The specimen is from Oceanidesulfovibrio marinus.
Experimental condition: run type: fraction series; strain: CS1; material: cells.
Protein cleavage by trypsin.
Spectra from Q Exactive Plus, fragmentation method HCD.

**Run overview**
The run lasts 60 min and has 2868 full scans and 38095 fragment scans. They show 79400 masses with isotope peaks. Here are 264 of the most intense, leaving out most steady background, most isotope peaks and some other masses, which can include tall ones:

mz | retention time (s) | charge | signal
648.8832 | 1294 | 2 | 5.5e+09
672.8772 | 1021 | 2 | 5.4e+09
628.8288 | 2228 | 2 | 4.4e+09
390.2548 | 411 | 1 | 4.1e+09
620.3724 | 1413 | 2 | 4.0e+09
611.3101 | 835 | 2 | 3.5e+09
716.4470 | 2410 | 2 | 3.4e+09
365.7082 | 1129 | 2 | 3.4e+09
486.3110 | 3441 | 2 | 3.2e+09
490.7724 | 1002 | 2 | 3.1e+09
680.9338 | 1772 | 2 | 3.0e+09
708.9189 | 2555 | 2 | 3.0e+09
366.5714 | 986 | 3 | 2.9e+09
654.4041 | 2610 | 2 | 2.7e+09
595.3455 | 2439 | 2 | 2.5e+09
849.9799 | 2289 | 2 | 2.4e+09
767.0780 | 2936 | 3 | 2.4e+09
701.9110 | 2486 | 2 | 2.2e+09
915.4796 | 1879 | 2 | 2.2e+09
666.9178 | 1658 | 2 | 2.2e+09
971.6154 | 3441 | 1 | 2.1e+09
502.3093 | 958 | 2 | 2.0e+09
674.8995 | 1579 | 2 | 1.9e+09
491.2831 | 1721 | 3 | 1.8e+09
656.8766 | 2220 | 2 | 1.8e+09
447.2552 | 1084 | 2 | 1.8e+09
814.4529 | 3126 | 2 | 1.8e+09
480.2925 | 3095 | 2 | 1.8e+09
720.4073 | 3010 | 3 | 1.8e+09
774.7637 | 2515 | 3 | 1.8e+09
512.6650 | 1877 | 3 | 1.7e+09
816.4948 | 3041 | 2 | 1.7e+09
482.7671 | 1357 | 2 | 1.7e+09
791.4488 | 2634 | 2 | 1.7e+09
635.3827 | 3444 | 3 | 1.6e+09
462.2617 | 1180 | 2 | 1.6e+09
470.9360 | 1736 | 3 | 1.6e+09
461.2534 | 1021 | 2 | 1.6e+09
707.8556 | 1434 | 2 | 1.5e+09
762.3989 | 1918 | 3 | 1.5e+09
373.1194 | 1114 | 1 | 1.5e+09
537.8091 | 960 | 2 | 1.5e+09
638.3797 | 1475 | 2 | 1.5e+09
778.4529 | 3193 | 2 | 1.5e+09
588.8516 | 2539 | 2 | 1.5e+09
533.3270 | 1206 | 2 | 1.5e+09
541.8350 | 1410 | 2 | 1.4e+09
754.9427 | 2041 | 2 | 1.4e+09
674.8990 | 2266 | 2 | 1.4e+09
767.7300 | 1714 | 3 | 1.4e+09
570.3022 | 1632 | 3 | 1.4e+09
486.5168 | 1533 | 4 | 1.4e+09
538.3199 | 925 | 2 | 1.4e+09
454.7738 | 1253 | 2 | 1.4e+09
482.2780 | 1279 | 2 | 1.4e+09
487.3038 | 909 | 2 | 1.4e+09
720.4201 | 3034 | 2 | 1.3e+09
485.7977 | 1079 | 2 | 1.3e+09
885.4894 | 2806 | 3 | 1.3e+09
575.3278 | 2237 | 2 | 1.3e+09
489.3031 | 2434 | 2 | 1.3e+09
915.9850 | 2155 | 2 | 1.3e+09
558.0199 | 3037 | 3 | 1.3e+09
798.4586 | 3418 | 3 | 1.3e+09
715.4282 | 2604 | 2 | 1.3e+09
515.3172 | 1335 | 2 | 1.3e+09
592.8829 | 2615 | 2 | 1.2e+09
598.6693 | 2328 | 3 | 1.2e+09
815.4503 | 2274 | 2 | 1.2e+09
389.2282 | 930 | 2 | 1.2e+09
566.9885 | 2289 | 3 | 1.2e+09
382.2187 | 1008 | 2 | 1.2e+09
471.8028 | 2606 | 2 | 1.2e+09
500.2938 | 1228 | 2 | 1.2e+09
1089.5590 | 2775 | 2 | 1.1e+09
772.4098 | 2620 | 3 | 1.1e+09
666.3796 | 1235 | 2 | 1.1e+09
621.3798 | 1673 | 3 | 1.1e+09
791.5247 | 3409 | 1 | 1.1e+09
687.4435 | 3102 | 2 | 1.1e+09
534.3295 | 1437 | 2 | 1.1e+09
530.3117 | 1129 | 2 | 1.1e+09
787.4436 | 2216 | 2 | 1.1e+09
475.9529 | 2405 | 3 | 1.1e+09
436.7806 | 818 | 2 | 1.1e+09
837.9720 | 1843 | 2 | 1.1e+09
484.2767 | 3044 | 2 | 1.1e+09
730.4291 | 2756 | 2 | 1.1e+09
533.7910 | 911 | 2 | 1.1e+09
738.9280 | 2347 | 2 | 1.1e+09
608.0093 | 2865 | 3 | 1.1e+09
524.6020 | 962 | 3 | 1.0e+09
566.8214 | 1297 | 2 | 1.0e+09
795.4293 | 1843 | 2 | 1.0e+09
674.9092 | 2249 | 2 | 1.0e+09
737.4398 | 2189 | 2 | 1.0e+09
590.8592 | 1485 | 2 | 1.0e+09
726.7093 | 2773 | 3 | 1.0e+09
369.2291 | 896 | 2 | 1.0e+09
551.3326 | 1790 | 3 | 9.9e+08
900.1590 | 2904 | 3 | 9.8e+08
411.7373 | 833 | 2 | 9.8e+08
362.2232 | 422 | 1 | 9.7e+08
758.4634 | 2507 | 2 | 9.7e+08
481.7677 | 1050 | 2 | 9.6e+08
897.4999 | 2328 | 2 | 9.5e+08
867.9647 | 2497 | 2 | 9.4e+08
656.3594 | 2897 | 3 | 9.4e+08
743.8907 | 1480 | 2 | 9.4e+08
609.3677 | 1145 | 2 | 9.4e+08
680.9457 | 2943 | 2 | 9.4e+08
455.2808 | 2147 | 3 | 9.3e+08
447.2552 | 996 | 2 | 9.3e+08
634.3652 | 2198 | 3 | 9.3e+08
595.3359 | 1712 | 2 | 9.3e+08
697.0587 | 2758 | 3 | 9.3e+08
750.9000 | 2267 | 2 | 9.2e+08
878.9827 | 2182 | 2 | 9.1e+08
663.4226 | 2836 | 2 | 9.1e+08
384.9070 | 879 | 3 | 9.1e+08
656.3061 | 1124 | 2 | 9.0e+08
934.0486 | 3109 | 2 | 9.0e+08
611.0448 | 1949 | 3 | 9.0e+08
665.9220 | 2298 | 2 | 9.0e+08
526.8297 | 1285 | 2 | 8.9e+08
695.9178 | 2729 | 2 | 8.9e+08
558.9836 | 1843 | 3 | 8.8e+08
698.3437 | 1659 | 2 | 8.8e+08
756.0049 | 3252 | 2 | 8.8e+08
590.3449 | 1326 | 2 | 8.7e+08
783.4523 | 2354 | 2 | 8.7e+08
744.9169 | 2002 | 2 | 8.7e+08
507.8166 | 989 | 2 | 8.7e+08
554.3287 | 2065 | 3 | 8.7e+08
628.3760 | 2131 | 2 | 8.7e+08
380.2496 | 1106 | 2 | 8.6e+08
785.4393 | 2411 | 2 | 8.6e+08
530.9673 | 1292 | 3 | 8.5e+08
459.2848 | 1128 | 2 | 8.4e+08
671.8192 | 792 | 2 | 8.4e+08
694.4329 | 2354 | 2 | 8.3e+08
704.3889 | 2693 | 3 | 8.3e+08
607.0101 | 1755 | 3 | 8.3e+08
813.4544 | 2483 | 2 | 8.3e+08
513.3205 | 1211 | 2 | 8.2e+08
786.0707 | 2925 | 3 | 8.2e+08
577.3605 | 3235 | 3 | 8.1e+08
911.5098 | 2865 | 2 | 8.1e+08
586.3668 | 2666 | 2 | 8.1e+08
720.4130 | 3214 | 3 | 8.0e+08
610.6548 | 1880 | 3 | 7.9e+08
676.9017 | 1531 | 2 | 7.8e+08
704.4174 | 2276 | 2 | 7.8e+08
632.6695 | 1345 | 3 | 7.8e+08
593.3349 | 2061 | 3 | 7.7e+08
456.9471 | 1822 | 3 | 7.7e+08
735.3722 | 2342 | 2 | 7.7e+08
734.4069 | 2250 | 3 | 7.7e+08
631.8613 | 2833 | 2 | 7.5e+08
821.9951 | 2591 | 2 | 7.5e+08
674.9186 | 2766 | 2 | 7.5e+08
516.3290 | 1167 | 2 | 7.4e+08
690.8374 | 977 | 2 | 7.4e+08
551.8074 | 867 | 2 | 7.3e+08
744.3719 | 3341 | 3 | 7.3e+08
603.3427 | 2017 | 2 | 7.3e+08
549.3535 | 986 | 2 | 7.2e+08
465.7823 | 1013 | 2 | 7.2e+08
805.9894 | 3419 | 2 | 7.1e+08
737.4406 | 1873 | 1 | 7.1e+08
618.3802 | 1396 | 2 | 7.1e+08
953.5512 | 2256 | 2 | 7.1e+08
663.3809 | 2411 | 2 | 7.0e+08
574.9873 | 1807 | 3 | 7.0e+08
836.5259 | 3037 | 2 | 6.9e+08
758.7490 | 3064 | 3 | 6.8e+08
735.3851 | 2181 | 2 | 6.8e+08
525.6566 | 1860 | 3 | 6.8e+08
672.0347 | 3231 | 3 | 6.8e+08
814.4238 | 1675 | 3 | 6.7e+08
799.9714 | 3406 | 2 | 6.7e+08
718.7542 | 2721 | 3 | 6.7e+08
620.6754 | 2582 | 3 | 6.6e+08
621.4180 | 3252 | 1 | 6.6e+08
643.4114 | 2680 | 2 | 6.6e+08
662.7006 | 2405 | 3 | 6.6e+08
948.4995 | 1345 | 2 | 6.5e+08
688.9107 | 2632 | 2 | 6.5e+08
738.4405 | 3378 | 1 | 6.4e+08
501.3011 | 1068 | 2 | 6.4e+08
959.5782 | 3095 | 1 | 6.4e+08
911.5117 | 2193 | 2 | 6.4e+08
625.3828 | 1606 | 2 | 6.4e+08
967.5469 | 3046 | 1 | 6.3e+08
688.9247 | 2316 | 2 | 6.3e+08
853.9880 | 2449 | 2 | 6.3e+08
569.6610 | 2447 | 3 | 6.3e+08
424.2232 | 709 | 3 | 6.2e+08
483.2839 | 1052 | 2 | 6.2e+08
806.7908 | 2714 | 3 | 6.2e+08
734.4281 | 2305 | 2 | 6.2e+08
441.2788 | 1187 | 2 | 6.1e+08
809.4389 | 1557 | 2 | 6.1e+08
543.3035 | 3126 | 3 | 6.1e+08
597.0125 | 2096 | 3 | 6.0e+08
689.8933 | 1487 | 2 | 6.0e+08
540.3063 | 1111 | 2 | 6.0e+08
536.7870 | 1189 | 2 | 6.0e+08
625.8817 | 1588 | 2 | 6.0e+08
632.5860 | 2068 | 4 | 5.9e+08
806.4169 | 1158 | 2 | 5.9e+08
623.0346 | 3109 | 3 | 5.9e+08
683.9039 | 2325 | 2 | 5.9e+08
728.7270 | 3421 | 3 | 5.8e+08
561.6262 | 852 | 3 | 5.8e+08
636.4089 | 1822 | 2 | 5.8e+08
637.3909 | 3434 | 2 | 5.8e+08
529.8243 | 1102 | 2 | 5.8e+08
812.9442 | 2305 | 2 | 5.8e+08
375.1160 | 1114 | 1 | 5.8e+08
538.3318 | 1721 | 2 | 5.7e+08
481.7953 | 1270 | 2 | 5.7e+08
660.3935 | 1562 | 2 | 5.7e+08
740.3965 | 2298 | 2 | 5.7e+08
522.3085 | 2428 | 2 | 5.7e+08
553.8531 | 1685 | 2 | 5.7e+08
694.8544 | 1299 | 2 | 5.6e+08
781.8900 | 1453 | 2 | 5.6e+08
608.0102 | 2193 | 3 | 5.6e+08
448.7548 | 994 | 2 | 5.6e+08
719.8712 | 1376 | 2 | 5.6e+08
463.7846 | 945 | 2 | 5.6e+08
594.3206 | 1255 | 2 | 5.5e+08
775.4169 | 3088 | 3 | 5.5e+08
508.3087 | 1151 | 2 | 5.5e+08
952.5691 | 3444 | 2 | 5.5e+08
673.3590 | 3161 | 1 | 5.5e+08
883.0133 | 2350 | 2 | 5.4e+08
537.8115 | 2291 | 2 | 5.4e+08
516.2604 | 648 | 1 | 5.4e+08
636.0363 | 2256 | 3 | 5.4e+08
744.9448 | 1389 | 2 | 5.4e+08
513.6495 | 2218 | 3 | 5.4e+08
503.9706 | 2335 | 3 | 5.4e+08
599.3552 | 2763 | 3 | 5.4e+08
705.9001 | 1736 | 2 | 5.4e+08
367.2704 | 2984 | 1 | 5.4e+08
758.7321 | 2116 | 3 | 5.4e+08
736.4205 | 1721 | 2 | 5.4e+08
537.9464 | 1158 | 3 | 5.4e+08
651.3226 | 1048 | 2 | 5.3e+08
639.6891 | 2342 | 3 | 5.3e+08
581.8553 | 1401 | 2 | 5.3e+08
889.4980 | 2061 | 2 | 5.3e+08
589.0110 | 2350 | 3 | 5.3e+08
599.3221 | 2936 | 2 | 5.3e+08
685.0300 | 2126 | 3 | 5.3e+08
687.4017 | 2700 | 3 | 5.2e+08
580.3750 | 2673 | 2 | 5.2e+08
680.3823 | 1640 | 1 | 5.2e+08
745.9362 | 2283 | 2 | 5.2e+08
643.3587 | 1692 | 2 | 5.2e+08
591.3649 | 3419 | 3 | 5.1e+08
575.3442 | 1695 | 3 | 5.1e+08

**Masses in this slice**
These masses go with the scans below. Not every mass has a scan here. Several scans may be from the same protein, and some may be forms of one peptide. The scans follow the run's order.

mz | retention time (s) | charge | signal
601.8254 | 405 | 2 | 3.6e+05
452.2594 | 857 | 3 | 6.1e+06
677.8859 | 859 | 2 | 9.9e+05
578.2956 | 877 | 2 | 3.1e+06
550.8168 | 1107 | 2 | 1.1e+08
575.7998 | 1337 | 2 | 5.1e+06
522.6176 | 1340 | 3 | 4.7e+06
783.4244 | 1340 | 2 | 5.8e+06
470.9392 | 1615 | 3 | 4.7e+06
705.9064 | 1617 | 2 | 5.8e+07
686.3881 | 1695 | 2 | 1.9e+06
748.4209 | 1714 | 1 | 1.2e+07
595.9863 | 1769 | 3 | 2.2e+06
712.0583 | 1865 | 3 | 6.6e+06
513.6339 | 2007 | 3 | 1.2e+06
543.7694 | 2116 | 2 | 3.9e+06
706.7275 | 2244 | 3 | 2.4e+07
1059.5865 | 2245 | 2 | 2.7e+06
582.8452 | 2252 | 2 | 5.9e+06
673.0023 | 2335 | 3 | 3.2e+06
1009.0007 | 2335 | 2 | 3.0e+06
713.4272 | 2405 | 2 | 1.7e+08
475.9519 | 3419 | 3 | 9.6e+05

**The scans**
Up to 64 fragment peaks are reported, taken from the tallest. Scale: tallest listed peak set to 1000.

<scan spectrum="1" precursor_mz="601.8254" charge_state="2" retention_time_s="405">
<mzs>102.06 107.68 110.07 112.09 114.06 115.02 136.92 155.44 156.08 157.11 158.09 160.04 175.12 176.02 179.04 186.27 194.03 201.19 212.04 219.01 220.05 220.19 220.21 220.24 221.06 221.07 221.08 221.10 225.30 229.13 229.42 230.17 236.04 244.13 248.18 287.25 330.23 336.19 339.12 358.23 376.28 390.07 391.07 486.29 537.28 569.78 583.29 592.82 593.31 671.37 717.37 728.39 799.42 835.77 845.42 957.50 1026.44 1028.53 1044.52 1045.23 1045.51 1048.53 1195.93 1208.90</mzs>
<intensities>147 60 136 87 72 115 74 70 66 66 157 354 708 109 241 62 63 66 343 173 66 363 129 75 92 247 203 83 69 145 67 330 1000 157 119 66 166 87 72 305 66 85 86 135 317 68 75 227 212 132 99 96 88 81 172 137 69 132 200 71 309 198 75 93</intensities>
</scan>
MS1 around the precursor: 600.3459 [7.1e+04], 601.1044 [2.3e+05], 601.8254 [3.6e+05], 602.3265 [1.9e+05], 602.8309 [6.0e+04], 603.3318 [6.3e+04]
Ion assignments:
175.12: y1 +R
717.37: y8
845.42: y9 +Q
358.23: b1 +(+229.16)-Q
486.29: b2 +Q
671.37: b4 +NA
728.39: b5 +G
799.42: b6 +A
957.50: b8 +SA
1028.53: b9 +A
157.11: y1-H2O
158.09: y1-NH3
229.13: y2-NH3
330.23: a1
592.82: prec-H2O 2+
593.31: prec-NH3 2+
112.09: immonium R-NH3
230.17: intact tag
Proposed sequence: (+229.16)-QQNAGASAAR
Confidence: 99%
Alternative assignments: nothing close

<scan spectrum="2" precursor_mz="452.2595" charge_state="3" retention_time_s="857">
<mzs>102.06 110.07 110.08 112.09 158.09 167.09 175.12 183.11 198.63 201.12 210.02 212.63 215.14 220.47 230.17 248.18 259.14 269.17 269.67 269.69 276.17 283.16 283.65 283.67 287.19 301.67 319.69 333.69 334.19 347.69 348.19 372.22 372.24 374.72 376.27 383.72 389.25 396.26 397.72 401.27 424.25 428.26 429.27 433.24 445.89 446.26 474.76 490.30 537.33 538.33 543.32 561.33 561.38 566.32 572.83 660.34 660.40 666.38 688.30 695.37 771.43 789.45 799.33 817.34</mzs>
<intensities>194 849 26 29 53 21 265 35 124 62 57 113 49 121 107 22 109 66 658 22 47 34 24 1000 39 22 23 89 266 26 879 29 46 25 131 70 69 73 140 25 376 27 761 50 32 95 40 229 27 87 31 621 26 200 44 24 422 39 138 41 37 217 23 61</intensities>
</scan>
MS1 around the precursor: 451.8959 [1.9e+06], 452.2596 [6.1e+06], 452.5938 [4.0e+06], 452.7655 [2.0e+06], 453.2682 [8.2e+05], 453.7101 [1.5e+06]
Ion assignments:
175.12: y1 +R
276.17: y2 +T
389.25: y3 +L
490.30: y4 +T
561.33: y5 +A
660.40: y6 +V
789.45: y7 +E
372.24: b2 +(+229.16)-AA
429.27: b3 +G
566.32: b4 +H
283.67: b4 2+
695.37: b5 +E
348.19: b5 2+
397.72: b6 2+ +V
433.24: b7 2+ +A
158.09: y1-NH3
259.14: y2-NH3
372.22: y3-NH3
543.32: y5-H2O
771.43: y7-H2O
474.76: b8-H2O 2+
401.27: a3
538.33: a4
446.26: prec-H2O 3+
215.14: int(TL)
102.06: immonium E
110.07: immonium H
112.09: immonium R-NH3
230.17: intact tag
Proposed sequence: (+229.16)-AAGHEVATLTR
Confidence: 99%
Alternative assignments: nothing close

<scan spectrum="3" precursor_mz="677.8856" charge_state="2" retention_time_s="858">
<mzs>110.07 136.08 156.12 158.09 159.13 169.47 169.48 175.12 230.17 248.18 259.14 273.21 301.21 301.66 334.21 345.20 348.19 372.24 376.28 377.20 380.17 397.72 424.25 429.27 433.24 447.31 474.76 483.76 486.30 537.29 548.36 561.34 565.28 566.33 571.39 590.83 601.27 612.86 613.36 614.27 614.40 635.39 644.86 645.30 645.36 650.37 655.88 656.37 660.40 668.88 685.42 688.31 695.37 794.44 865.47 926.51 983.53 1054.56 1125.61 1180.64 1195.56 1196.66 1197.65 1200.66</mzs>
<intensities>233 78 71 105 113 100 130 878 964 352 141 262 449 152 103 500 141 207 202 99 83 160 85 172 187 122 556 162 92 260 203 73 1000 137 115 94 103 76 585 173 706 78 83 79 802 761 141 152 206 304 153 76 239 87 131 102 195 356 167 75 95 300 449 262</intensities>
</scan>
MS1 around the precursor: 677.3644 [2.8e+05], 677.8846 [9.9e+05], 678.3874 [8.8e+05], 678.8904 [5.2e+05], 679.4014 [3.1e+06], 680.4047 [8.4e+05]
The same neutral mass as scan 2, in a different charge state and at about the same time. Shared peaks include that scan's b4, b5, b5 2+, b6 2+, b7 2+, y1, y5 and y6.
Ion assignments:
175.12: y1 +R
561.34: y5
660.40: y6 +V
926.51: y8 +HE
983.53: y9 +G
1054.56: y10 +A
301.21: b1 +(+229.16)-A
372.24: b2 +A
429.27: b3 +G
566.33: b4 +H
695.37: b5 +E
348.19: b5 2+
794.44: b6 +V
397.72: b6 2+
865.47: b7 +A
433.24: b7 2+
483.76: b8 2+ +T
590.83: b10 2+ +LT
158.09: y1-NH3
259.14: y2-NH3
474.76: b8-H2O 2+
273.21: a1
668.88: prec-H2O 2+
110.07: immonium H
230.17: intact tag
Proposed sequence: (+229.16)-AAGHEVATLTR
Confidence: 99%
Alternative assignments: nothing close

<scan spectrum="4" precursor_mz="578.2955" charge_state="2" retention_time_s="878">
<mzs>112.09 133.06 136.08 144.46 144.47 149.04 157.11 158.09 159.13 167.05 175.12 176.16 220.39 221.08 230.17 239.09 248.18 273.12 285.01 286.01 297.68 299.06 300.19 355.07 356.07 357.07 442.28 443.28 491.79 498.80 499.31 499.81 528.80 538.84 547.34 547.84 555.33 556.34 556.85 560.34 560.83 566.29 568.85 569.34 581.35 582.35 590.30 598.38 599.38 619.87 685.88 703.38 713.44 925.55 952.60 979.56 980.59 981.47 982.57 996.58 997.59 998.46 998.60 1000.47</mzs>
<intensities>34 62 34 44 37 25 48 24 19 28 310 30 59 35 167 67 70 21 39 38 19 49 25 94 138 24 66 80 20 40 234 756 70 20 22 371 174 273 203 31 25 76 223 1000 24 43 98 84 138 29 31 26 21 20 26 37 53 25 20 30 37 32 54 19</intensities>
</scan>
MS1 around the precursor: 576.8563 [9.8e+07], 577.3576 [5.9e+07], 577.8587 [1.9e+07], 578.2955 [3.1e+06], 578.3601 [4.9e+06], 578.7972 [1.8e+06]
Ion assignments:
175.12: y1 +R
566.29: y4 +IYD
590.30: b4
703.38: b5 +I
981.47: b7 +YD
157.11: y1-H2O
158.09: y1-NH3
273.12: y2-NH3
112.09: immonium R-NH3
136.08: immonium Y
230.17: intact tag
Proposed sequence: (+229.16)-SSADIYDR
Confidence: 90%
Alternative assignments: nothing close

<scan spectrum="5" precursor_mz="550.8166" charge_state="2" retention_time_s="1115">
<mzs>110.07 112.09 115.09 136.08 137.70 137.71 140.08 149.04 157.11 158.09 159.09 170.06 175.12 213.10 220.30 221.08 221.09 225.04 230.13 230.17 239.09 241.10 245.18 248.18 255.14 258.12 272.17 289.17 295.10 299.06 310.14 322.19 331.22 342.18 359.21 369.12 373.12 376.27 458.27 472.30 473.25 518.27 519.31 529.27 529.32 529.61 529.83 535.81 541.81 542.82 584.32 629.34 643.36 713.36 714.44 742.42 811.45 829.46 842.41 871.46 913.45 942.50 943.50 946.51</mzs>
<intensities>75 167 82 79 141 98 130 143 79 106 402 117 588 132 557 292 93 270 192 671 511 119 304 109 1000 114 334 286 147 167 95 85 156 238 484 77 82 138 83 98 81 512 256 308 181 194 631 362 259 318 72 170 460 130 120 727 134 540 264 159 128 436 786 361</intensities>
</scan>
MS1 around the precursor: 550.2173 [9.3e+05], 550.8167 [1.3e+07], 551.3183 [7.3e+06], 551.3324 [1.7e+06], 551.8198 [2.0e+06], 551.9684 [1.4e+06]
Ion assignments:
175.12: y1 +R
272.17: y2 +P
458.27: y4 +VS
629.34: y6 +GN
359.21: b1 +(+229.16)-E
472.30: b2 +L
529.32: b3 +G
643.36: b4 +N
742.42: b5 +V
829.46: b6 +S
157.11: y1-H2O
158.09: y1-NH3
255.14: y2-NH3
342.18: y3-NH3
811.45: b6-H2O
331.22: a1
714.44: a5
541.81: prec-H2O 2+
112.09: immonium R-NH3
230.17: intact tag
Proposed sequence: (+229.16)-ELGNVSPR
Confidence: 99%
Alternative assignments: nothing close

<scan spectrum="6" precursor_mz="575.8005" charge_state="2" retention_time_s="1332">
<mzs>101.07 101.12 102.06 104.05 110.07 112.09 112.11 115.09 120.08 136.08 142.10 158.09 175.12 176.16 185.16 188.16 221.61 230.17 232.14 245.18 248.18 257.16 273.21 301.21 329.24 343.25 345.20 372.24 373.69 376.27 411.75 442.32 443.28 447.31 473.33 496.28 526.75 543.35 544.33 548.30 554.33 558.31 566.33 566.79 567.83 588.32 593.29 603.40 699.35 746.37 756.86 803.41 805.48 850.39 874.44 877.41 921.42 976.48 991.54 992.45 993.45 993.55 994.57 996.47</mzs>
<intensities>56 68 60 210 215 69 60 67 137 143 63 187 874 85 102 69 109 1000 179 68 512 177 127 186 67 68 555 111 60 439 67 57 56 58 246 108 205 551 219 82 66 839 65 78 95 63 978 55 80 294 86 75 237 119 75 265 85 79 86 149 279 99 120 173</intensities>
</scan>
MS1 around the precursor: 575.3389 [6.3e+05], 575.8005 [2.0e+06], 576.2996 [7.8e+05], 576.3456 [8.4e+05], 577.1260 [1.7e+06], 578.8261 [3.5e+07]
Ion assignments:
175.12: y1 +R
593.29: y5
850.39: y8 +AAD
301.21: b1 +(+229.16)-A
372.24: b2 +A
443.28: b3 +A
558.31: b4 +D
746.37: b6 +MG
877.41: b7 +M
976.48: b8 +V
158.09: y1-NH3
257.16: y2-NH3
273.21: a1
566.79: prec-H2O 2+
104.05: immonium M
112.09: immonium R-NH3
230.17: intact tag
Proposed sequence: (+229.16)-AAADMGMVR
Confidence: 99%
Alternative assignments: nothing close

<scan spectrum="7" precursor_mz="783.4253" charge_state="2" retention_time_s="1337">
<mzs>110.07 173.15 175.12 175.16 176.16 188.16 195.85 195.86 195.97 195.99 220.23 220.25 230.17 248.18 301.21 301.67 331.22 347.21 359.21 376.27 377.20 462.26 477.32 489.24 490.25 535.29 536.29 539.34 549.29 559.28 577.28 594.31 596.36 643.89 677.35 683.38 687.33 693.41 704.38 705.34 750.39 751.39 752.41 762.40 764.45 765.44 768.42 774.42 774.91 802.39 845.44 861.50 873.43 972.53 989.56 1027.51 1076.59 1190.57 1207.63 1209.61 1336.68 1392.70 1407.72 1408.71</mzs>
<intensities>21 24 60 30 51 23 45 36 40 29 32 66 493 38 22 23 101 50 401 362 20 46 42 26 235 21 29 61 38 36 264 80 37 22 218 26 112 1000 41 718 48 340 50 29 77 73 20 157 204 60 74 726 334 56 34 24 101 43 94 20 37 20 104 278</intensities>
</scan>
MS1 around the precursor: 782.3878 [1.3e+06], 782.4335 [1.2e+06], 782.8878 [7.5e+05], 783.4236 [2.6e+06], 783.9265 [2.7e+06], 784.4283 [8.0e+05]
Ion assignments:
376.27: y1 +K(+229.16)
539.34: y2 +Y
596.36: y3 +G
693.41: y4 +P
764.45: y5 +A
861.50: y6 +P
989.56: y7 +Q
1076.59: y8 +S
1207.63: y9 +M
359.21: b1 +(+229.16)-E
490.25: b2 +M
577.28: b3 +S
705.34: b4 +Q
802.39: b5 +P
873.43: b6 +A
1027.51: b8 +PG
1190.57: b9 +Y
972.53: y7-NH3
559.28: b3-H2O
687.33: b4-H2O
331.22: a1
462.26: a2
549.29: a3
677.35: a4
845.44: a6
774.42: prec-H2O 2+
774.91: prec-NH3 2+
230.17: intact tag
Proposed sequence: (+229.16)-EMSQPAPGYK(+229.16)
Confidence: 99%
Alternative assignments: nothing close

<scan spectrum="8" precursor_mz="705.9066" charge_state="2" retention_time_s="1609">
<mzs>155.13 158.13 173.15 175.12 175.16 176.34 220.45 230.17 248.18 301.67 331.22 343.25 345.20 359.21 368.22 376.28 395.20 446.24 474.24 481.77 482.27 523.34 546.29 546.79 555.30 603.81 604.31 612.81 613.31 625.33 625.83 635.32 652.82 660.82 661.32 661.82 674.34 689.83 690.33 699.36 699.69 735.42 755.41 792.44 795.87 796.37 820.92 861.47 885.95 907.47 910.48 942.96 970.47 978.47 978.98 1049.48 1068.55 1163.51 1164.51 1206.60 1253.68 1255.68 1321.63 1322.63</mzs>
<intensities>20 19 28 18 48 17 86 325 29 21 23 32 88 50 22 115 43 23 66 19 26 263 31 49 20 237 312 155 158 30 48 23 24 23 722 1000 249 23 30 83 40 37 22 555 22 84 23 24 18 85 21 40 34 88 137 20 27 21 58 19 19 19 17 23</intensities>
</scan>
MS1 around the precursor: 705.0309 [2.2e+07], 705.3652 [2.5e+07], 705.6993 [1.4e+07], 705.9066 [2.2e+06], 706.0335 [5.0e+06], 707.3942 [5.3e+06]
Ion assignments:
376.28: y1 +K(+229.16)
910.48: y6
1068.55: y8 +SA
343.25: b1 +(+229.16)-I
230.17: intact tag
Proposed sequence: (+229.16)-ISASSISC(+57.02)K(+229.16)
Confidence: 55%
Alternative assignments: nothing close

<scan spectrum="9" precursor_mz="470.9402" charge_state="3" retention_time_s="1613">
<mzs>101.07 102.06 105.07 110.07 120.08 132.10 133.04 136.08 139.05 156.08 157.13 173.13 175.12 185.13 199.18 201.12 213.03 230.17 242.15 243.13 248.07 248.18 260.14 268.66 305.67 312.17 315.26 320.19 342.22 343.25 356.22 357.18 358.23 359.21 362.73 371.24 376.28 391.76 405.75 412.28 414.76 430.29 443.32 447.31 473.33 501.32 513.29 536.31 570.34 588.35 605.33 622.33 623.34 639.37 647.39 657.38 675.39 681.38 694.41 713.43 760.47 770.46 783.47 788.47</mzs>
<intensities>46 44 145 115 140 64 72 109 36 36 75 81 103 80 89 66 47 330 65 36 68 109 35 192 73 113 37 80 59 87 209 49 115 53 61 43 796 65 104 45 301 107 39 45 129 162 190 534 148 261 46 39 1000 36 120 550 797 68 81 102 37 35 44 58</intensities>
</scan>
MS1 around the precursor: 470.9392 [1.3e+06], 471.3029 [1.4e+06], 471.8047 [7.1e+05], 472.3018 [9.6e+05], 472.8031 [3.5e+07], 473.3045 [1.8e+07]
Ion assignments:
376.28: y1 +K(+229.16)
536.31: y2 +C(+57.02)
268.66: y2 2+
623.34: y3 +S
312.17: y3 2+
343.25: b1 +(+229.16)-I
430.29: b2 +S
501.32: b3 +A
588.35: b4 +S
675.39: b5 +S
788.47: b6 +I
260.14: y2-NH3 2+
605.33: y3-H2O
412.28: b2-H2O
570.34: b4-H2O
657.38: b5-H2O
770.46: b6-H2O
315.26: a1
473.33: a3
647.39: a5
760.47: a6
173.13: int(SI-CO)
201.12: int(SI)
248.07: int(SC(+57.02))
133.04: immonium C(cam)
230.17: intact tag
Proposed sequence: (+229.16)-ISASSISC(+57.02)K(+229.16)
Confidence: 99%
Alternative assignments: nothing close

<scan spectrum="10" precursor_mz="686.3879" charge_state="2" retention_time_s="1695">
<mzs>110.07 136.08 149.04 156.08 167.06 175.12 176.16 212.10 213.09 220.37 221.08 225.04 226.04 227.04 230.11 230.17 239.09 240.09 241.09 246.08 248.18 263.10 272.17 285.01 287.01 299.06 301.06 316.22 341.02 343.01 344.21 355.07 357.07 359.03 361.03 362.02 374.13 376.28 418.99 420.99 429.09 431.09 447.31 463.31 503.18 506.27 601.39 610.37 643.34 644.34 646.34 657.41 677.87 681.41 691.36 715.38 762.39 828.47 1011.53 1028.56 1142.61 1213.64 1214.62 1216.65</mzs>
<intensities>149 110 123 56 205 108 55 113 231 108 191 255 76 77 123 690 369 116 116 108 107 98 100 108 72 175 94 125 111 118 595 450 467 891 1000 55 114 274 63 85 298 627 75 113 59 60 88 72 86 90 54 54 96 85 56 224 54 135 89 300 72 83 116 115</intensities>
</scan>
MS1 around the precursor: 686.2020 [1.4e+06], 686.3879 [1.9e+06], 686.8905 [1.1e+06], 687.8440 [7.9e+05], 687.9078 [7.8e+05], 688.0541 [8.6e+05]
Ion assignments:
376.28: y1 +K(+229.16)
463.31: y2 +S
610.37: y3 +F
681.41: y4 +A
1028.56: y7 +PSY
344.21: b1 +(+229.16)-N
691.36: b4 +PSY
762.39: b5 +A
1011.53: y7-NH3
506.27: y7-NH3 2+
316.22: a1
677.87: prec-NH3 2+
136.08: immonium Y
230.17: intact tag
Proposed sequence: (+229.16)-NPSYAFSK(+229.16)
Confidence: 99%
Alternative assignments: nothing close

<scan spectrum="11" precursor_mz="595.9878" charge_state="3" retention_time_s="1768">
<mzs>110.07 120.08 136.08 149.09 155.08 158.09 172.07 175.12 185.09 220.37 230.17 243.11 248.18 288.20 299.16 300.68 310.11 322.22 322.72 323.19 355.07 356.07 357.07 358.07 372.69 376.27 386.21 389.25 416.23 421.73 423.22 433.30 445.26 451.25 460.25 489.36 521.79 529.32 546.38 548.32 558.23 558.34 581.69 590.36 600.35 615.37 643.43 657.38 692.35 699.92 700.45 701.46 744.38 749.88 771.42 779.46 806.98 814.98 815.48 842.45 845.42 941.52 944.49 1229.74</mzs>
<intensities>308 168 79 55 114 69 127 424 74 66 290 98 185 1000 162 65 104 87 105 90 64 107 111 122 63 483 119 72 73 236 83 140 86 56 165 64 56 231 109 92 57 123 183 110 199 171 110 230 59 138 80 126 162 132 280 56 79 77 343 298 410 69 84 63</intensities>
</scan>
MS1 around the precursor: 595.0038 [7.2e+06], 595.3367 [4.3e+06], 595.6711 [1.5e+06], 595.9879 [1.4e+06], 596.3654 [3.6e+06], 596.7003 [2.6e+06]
Ion assignments:
175.12: y1 +R
288.20: y2 +I
460.25: y4 +GD
299.16: y5 2+ +H
744.38: y6 +F
372.69: y6 2+
845.42: y7 +T
423.22: y7 2+
944.49: y8 +V
416.23: b2 +(+229.16)-DA
529.32: b3 +L
600.35: b4 +A
657.38: b5 +G
771.42: b6 +N
842.45: b7 +A
941.52: b8 +V
749.88: b13 2+
158.09: y1-NH3
172.07: int(GN)
243.11: int(AGN)
310.11: int(HGD)
110.07: immonium H
120.08: immonium F
230.17: intact tag
Proposed sequence: (+229.16)-DALAGNAVTFHGDIR
Confidence: 99%
Alternative assignments: nothing close

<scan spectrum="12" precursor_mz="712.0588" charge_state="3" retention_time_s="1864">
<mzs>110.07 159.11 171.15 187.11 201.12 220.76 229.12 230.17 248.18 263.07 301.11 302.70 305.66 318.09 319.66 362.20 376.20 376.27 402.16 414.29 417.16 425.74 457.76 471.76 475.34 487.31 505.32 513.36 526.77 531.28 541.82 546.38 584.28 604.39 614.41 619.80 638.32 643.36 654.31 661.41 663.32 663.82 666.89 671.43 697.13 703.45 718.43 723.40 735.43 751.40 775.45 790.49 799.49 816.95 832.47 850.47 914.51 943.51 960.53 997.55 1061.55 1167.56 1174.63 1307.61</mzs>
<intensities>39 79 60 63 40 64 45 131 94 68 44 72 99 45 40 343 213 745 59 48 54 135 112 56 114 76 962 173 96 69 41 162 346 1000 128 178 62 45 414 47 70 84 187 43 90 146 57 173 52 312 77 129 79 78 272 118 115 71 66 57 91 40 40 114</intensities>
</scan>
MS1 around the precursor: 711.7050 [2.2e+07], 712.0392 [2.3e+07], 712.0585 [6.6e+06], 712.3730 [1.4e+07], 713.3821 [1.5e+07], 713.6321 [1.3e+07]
Ion assignments:
376.27: y1 +K(+229.16)
475.34: y2 +V
546.38: y3 +A
661.41: y4 +D
718.43: y5 +G
775.45: y6 +G
832.47: y7 +G
960.53: y8 +Q
414.29: b2 +(+229.16)-AL
513.36: b3 +V
614.41: b4 +T
671.43: b5 +G
799.49: b6 +Q
914.51: b7 +D
1061.55: b8 +M(+15.99)
1174.63: b9 +I
943.51: y8-NH3
471.76: y8-H2O 2+
997.55: b8-CH4SO
301.11: int(GQD)
402.16: int(TGQD)
230.17: intact tag
Proposed sequence: (+229.16)-ALVTGQDM(+15.99)IQGGGDAVK(+229.16)
Confidence: 99%
Alternative assignments: nothing close

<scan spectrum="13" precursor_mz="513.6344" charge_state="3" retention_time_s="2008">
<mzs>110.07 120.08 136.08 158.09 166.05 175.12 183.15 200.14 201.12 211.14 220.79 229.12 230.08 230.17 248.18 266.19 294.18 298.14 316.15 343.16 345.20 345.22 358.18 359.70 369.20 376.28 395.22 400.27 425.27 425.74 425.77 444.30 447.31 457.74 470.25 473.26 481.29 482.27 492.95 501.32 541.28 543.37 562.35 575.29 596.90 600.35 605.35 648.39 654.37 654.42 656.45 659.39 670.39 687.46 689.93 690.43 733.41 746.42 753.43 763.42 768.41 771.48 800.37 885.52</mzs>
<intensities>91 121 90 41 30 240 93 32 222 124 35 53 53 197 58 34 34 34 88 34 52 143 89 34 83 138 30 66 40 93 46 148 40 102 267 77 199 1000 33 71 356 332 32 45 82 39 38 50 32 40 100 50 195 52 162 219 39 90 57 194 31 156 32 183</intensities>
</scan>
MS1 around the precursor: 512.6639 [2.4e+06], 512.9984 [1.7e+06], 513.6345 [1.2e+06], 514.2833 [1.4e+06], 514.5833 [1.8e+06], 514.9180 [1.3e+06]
Ion assignments:
175.12: y1 +R
369.20: y3 +GH
470.25: y4 +T
541.28: y5 +A
654.37: y6 +L
768.41: y7 +N
444.30: b2 +(+229.16)-TI
543.37: b3 +V
656.45: b4 +L
771.48: b5 +D
885.52: b6 +N
158.09: y1-NH3
343.16: int(LDN)
110.07: immonium H
230.17: intact tag
Proposed sequence: (+229.16)-TIVLDNLATGHR
Confidence: 99%
Alternative assignments: nothing close

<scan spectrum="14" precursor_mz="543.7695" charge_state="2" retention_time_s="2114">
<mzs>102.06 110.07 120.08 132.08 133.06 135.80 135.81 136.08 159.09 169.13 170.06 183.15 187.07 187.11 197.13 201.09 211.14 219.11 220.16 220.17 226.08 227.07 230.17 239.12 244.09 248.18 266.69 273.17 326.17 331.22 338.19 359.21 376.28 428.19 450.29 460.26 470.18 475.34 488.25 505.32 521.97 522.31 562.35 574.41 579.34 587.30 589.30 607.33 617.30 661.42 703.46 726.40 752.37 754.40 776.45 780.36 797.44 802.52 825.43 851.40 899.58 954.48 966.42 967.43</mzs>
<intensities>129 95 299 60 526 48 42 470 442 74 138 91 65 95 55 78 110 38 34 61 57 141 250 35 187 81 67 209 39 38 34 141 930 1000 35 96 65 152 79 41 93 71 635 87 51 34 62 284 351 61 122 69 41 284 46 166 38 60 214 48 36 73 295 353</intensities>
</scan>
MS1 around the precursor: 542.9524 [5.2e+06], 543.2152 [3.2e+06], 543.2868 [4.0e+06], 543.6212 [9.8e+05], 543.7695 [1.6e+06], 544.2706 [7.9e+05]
Ion assignments:
133.06: y1 +N
359.21: b1 +(+229.16)-E
460.26: b2 +T
607.33: b3 +F
754.40: b4 +F
825.43: b5 +A
954.48: b6 +E
244.09: y2-H2O
331.22: a1
579.34: a3
726.40: a4
797.44: a5
102.06: immonium E
120.08: immonium F
230.17: intact tag
Proposed sequence: (+229.16)-ETFFAEN
Confidence: 95%
Alternative assignments: nothing close

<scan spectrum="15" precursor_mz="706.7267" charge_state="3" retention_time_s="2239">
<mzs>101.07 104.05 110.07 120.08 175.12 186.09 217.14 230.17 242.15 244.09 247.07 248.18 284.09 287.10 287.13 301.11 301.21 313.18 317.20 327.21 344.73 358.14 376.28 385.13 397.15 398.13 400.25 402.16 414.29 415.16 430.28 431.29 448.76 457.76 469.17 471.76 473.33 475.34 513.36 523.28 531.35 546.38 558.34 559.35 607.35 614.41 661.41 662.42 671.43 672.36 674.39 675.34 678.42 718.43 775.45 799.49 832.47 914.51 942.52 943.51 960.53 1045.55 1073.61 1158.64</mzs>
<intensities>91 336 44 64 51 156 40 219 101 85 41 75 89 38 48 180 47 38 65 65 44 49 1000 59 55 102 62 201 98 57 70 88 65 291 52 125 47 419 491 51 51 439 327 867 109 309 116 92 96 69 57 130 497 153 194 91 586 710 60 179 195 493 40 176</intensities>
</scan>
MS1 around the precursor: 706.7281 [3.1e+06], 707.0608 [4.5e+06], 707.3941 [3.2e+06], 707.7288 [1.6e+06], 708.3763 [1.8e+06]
Against scan 12, the neutral mass is about 16.00 Da lighter. Shared peaks include scan 12's y1, y2, y3, y4, y5, y6, y7 and y8. Moved by the same mass: scan 12's b8 to 1045.55, b9 to 1158.64.
Ion assignments:
376.28: y1 +K(+229.16)
475.34: y2 +V
546.38: y3 +A
661.41: y4 +D
718.43: y5 +G
775.45: y6 +G
832.47: y7 +G
960.53: y8 +Q
1073.61: y9 +I
301.21: b1 +(+229.16)-A
414.29: b2 +L
513.36: b3 +V
614.41: b4 +T
671.43: b5 +G
799.49: b6 +Q
914.51: b7 +D
1045.55: b8 +M
1158.64: b9 +I
942.52: y8-H2O
943.51: y8-NH3
471.76: y8-H2O 2+
186.09: int(GQ)
242.15: int(IQ)
244.09: int(QD)
247.07: int(DM)
287.10: int(GGGD)
287.13: int(TGQ)
301.11: int(GQD)
402.16: int(TGQD)
101.07: immonium Q
104.05: immonium M
230.17: intact tag
Proposed sequence: (+229.16)-ALVTGQDMIQGGGDAVK(+229.16)
Confidence: 99%
Alternative assignments: nothing close

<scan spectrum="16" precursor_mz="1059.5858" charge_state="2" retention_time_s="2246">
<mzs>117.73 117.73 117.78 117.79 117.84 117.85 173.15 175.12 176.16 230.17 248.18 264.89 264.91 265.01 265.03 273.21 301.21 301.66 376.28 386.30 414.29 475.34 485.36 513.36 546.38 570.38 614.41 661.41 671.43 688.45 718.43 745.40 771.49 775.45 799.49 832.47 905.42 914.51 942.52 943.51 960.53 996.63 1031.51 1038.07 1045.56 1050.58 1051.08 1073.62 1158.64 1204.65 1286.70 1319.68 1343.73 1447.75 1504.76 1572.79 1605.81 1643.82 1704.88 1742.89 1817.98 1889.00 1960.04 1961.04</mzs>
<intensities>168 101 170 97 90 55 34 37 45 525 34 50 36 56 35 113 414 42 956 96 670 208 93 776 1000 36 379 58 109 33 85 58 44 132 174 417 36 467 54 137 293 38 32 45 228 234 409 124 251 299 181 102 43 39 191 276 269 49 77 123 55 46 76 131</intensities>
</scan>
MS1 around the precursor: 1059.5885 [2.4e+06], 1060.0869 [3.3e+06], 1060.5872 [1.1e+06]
Same neutral mass as scan 15, in a different charge state and at about the same time. Shared peaks include scan 15's y2, y3, y4, y5, y6, y7, y8 and y9.
Ion assignments:
376.28: y1 +K(+229.16)
475.34: y2 +V
546.38: y3 +A
661.41: y4 +D
718.43: y5 +G
775.45: y6 +G
832.47: y7 +G
960.53: y8 +Q
1073.62: y9 +I
1204.65: y10 +M
1319.68: y11 +D
1447.75: y12 +Q
1504.76: y13 +G
1605.81: y14 +T
1704.88: y15 +V
1817.98: y16 +L
301.21: b1 +(+229.16)-A
414.29: b2 +L
513.36: b3 +V
614.41: b4 +T
671.43: b5 +G
799.49: b6 +Q
914.51: b7 +D
1045.56: b8 +M
1158.64: b9 +I
1286.70: b10 +Q
1343.73: b11 +G
1572.79: b14 +GGD
1643.82: b15 +A
1742.89: b16 +V
942.52: y8-H2O
943.51: y8-NH3
273.21: a1
386.30: a2
485.36: a3
771.49: a6
1050.58: prec-H2O 2+
1051.08: prec-NH3 2+
230.17: intact tag
Proposed sequence: (+229.16)-ALVTGQDMIQGGGDAVK(+229.16)
Confidence: 99%
Alternative assignments: nothing close

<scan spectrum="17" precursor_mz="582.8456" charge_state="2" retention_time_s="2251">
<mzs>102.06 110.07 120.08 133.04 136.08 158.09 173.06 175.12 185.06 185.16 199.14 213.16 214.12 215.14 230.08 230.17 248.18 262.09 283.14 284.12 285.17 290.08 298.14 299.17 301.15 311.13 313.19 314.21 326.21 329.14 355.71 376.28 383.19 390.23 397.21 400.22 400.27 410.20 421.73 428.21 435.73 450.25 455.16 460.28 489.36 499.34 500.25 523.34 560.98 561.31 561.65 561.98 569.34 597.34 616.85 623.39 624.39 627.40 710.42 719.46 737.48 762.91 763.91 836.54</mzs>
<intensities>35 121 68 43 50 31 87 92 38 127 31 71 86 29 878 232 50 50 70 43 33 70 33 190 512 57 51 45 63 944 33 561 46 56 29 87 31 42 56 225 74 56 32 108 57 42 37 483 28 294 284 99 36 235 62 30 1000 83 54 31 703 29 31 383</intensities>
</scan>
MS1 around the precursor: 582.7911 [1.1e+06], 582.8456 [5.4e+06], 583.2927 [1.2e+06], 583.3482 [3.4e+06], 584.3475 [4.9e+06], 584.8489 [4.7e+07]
Ion assignments:
376.28: y1 +K(+229.16)
523.34: y2 +F
624.39: y3 +T
737.48: y4 +I
836.54: y5 +V
173.06: b2 +DG
230.08: b3 +G
329.14: b4 +V
428.21: b5 +V
719.46: y4-H2O
311.13: b4-H2O
410.20: b5-H2O
301.15: a4
400.22: a5
185.16: int(VI-CO)
199.14: int(VV)
213.16: int(VI)
214.12: int(GGV)
215.14: int(IT)
313.19: int(GGVV)
314.21: int(VIT)
120.08: immonium F
230.17: intact tag
Proposed sequence: DGGVVITFK(+229.16)
Confidence: 99%
Alternative assignments: nothing close

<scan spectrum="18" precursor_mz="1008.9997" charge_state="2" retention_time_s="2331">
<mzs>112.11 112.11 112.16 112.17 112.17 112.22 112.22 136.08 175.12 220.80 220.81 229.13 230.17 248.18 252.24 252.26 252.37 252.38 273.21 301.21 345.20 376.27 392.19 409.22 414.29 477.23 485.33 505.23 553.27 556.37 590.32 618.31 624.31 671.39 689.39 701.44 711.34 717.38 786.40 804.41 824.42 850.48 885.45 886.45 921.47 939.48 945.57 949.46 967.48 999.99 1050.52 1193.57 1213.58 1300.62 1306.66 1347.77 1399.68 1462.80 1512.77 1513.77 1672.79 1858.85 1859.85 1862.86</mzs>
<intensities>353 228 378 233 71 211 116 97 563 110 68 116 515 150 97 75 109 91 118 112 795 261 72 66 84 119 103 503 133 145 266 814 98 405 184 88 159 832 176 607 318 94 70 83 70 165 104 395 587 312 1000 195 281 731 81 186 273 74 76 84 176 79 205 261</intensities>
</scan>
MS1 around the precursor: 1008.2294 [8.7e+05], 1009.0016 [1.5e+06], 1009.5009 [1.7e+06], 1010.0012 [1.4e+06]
Ion assignments:
175.12: y1 +R
409.22: y3 +YA
553.27: y5 +GS
624.31: y6 +A
711.34: y7 +S
824.42: y8 +L
477.23: y9 2+ +E
1050.52: y10 +P
1213.58: y11 +Y
1300.62: y12 +S
1399.68: y13 +V
1512.77: y14 +L
1672.79: y15 +C(+57.02)
345.20: b1 +(+229.16)-D
505.23: b2 +C(+57.02)
618.31: b3 +L
717.38: b4 +V
804.41: b5 +S
967.48: b6 +Y
1193.57: b8 +PE
1306.66: b9 +L
229.13: y2-NH3
392.19: y3-NH3
786.40: b5-H2O
949.46: b6-H2O
590.32: a3
689.39: a4
939.48: a6
999.99: prec-H2O 2+
136.08: immonium Y
230.17: intact tag
1513.77: y14 isotope
Proposed sequence: (+229.16)-DC(+57.02)LVSYPELSAGSYAR
Confidence: 99%
Alternative assignments: nothing close

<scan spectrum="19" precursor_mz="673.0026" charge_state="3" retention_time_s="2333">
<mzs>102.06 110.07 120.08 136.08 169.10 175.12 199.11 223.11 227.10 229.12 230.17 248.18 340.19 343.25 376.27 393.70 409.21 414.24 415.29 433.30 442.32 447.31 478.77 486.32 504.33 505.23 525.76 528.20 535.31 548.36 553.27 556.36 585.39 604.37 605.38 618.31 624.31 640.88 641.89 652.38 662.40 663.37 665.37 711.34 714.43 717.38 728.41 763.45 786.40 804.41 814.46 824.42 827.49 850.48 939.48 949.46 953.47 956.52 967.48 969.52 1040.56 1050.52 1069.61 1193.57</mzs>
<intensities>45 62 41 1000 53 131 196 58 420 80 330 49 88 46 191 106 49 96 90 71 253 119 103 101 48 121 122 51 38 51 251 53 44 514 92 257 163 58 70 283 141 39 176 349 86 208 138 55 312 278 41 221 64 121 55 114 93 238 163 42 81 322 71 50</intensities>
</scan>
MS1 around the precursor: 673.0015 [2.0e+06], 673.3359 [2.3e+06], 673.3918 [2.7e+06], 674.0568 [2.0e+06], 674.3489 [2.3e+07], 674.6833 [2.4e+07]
The same neutral mass as scan 18, at another charge and at about the same time. The peaks in common include that scan's b6, b8, y1, y5, y6, y7, y8 and y10.
Ion assignments:
175.12: y1 +R
553.27: y5
624.31: y6 +A
711.34: y7 +S
824.42: y8 +L
953.47: y9 +E
1050.52: y10 +P
525.76: y10 2+
505.23: b2 +(+229.16)-DC(+57.02)
618.31: b3 +L
717.38: b4 +V
804.41: b5 +S
967.48: b6 +Y
1193.57: b8 +PE
786.40: b5-H2O
949.46: b6-H2O
939.48: a6
199.11: int(PE-CO)
227.10: int(PE)
340.19: int(PEL)
102.06: immonium E
136.08: immonium Y
230.17: intact tag
Proposed sequence: (+229.16)-DC(+57.02)LVSYPELSAGSYAR
Confidence: 99%
Alternative assignments: nothing close

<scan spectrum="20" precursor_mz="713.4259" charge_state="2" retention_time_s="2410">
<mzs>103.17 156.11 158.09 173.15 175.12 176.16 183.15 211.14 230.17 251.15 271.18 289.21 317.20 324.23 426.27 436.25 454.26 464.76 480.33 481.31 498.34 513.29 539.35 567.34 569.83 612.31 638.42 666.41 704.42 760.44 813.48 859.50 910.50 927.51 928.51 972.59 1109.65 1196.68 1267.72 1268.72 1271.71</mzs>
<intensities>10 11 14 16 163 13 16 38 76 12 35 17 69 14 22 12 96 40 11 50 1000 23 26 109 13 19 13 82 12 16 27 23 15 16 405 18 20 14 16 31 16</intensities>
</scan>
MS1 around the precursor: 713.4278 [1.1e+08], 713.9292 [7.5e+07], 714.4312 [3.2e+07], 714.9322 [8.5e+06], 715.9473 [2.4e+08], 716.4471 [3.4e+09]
Ion assignments:
175.12: y1 +R
972.59: y7
1109.65: y8 +H
317.20: b1 +(+229.16)-S
454.26: b2 +H
569.83: b7 2+
158.09: y1-NH3
271.18: y2-NH3
436.25: b2-H2O
289.21: a1
426.27: a2
704.42: prec-H2O 2+
230.17: intact tag
Proposed sequence: (+229.16)-SHRQLMRLR
Confidence: 70%
Alternative assignments: nothing close

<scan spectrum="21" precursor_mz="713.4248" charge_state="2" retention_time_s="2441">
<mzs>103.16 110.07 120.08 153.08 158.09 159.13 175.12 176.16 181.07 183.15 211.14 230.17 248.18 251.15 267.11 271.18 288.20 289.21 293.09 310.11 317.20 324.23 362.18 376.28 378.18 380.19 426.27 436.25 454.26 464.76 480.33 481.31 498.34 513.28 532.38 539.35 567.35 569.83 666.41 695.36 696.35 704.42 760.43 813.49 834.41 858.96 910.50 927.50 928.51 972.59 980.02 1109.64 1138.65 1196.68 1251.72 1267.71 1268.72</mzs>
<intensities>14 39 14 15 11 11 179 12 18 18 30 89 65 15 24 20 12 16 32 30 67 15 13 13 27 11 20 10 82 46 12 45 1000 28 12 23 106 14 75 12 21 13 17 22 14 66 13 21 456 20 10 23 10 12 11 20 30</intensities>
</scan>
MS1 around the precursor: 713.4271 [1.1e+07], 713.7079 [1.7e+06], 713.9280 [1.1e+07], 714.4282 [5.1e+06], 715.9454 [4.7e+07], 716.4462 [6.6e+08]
Ion assignments:
175.12: y1 +R
288.20: y2 +L
972.59: y7
1109.64: y8 +H
317.20: b1 +(+229.16)-S
454.26: b2 +H
1138.65: b7
569.83: b7 2+
1251.72: b8 +L
158.09: y1-NH3
271.18: y2-NH3
436.25: b2-H2O
289.21: a1
426.27: a2
704.42: prec-H2O 2+
110.07: immonium H
230.17: intact tag
Proposed sequence: (+229.16)-SHRQLMRLR
Confidence: 45%
Alternative assignments: nothing close

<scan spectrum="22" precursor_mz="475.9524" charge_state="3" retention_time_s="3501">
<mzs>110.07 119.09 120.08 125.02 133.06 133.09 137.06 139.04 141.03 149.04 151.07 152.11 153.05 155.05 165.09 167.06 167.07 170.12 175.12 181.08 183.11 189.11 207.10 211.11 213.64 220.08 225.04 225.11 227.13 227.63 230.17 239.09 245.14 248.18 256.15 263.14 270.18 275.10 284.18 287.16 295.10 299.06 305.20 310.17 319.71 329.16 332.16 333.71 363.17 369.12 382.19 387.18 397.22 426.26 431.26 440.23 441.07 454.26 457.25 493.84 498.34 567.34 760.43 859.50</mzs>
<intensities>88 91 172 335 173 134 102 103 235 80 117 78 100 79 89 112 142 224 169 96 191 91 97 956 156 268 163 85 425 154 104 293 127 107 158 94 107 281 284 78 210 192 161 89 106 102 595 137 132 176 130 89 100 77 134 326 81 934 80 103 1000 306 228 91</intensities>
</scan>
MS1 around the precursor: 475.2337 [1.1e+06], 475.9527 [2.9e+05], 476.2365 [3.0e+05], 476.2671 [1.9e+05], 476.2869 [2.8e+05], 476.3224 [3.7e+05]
Ion assignments: no assignments
Proposed sequence: none found

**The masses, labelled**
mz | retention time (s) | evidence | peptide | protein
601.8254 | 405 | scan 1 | (+229.16)-QQNAGASAAR | Glycosyltransferase (A0ABX6NAS3)
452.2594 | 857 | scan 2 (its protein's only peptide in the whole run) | (+229.16)-AAGHEVATLTR | Glycosyltransferase subfamily 4-like N-terminal domain-containing protein (A0A6P1ZH63) (rests on one peptide)
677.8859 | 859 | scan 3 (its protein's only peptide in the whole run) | (+229.16)-AAGHEVATLTR | Glycosyltransferase subfamily 4-like N-terminal domain-containing protein (A0A6P1ZH63) (rests on one peptide)
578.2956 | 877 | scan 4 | (+229.16)-SSADIYDR | histidine kinase (A0ABX6NGE1)
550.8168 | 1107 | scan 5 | (+229.16)-ELGNVSPR | fliG
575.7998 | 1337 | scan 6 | (+229.16)-AAADMGMVR | gmhA
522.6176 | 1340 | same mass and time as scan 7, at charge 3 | (+229.16)-EMSQPAPGYK(+229.16) | AMIN domain-containing protein (A0A6P1ZC36)
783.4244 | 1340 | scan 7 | (+229.16)-EMSQPAPGYK(+229.16) | AMIN domain-containing protein (A0A6P1ZC36)
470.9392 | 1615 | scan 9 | (+229.16)-ISASSISC(+57.02)K(+229.16) | GAF domain-containing protein (A0ABX6NAY6)
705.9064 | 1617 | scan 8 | (+229.16)-ISASSISC(+57.02)K(+229.16) (uncertain) | GAF domain-containing protein (A0ABX6NAY6), if the peptide is right
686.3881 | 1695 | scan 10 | (+229.16)-NPSYAFSK(+229.16) | Glycosyltransferase (A0ABX6NAS3)
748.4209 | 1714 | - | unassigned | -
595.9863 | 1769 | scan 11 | (+229.16)-DALAGNAVTFHGDIR | histidine kinase (A0ABX6NGE1)
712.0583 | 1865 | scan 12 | (+229.16)-ALVTGQDM(+15.99)IQGGGDAVK(+229.16) | fliG
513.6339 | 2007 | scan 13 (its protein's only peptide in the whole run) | (+229.16)-TIVLDNLATGHR | galE (rests on one peptide)
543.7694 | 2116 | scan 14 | (+229.16)-ETFFAEN | gmhA
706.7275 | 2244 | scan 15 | (+229.16)-ALVTGQDMIQGGGDAVK(+229.16) | fliG
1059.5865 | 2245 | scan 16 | (+229.16)-ALVTGQDMIQGGGDAVK(+229.16) | fliG
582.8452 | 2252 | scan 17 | DGGVVITFK(+229.16) | AMIN domain-containing protein (A0A6P1ZC36)
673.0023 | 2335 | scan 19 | (+229.16)-DC(+57.02)LVSYPELSAGSYAR | histidine kinase (A0ABX6NGE1)
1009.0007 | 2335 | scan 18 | (+229.16)-DC(+57.02)LVSYPELSAGSYAR | histidine kinase (A0ABX6NGE1)
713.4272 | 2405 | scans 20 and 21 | (+229.16)-SHRQLMRLR (uncertain) | GAF domain-containing protein (A0ABX6NAY6), if the peptide is right
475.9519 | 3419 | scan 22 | unassigned | -

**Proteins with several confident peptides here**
- Scans 1 and 10: 2 peptides of Glycosyltransferase (E8L03_01585, A0ABX6NAS3). These scans cover residues 62-71 and 279-286 of its 319 residues.
- Scans 4, 11, 18 and 19: 3 peptides of histidine kinase (E8L03_12165, A0ABX6NGE1). These scans cover residues 189-196, 453-467 and 807-822 of its 1034 residues.
- Scans 5, 12, 15 and 16: 2 peptides of Flagellar motor switch protein FliG (fliG, A0A6P1ZDN9). These scans cover residues 63-79 and 109-116 of its 333 residues.
- Scans 6 and 14: 2 peptides of Phosphoheptose isomerase (gmhA, A0A6P1ZGZ7). These scans cover residues 21-27 and 135-143 of its 217 residues.
- Scans 7 and 17: 2 peptides of AMIN domain-containing protein (DQK91_19250, A0A6P1ZC36). These scans cover residues 168-177 and 199-207 of its 292 residues.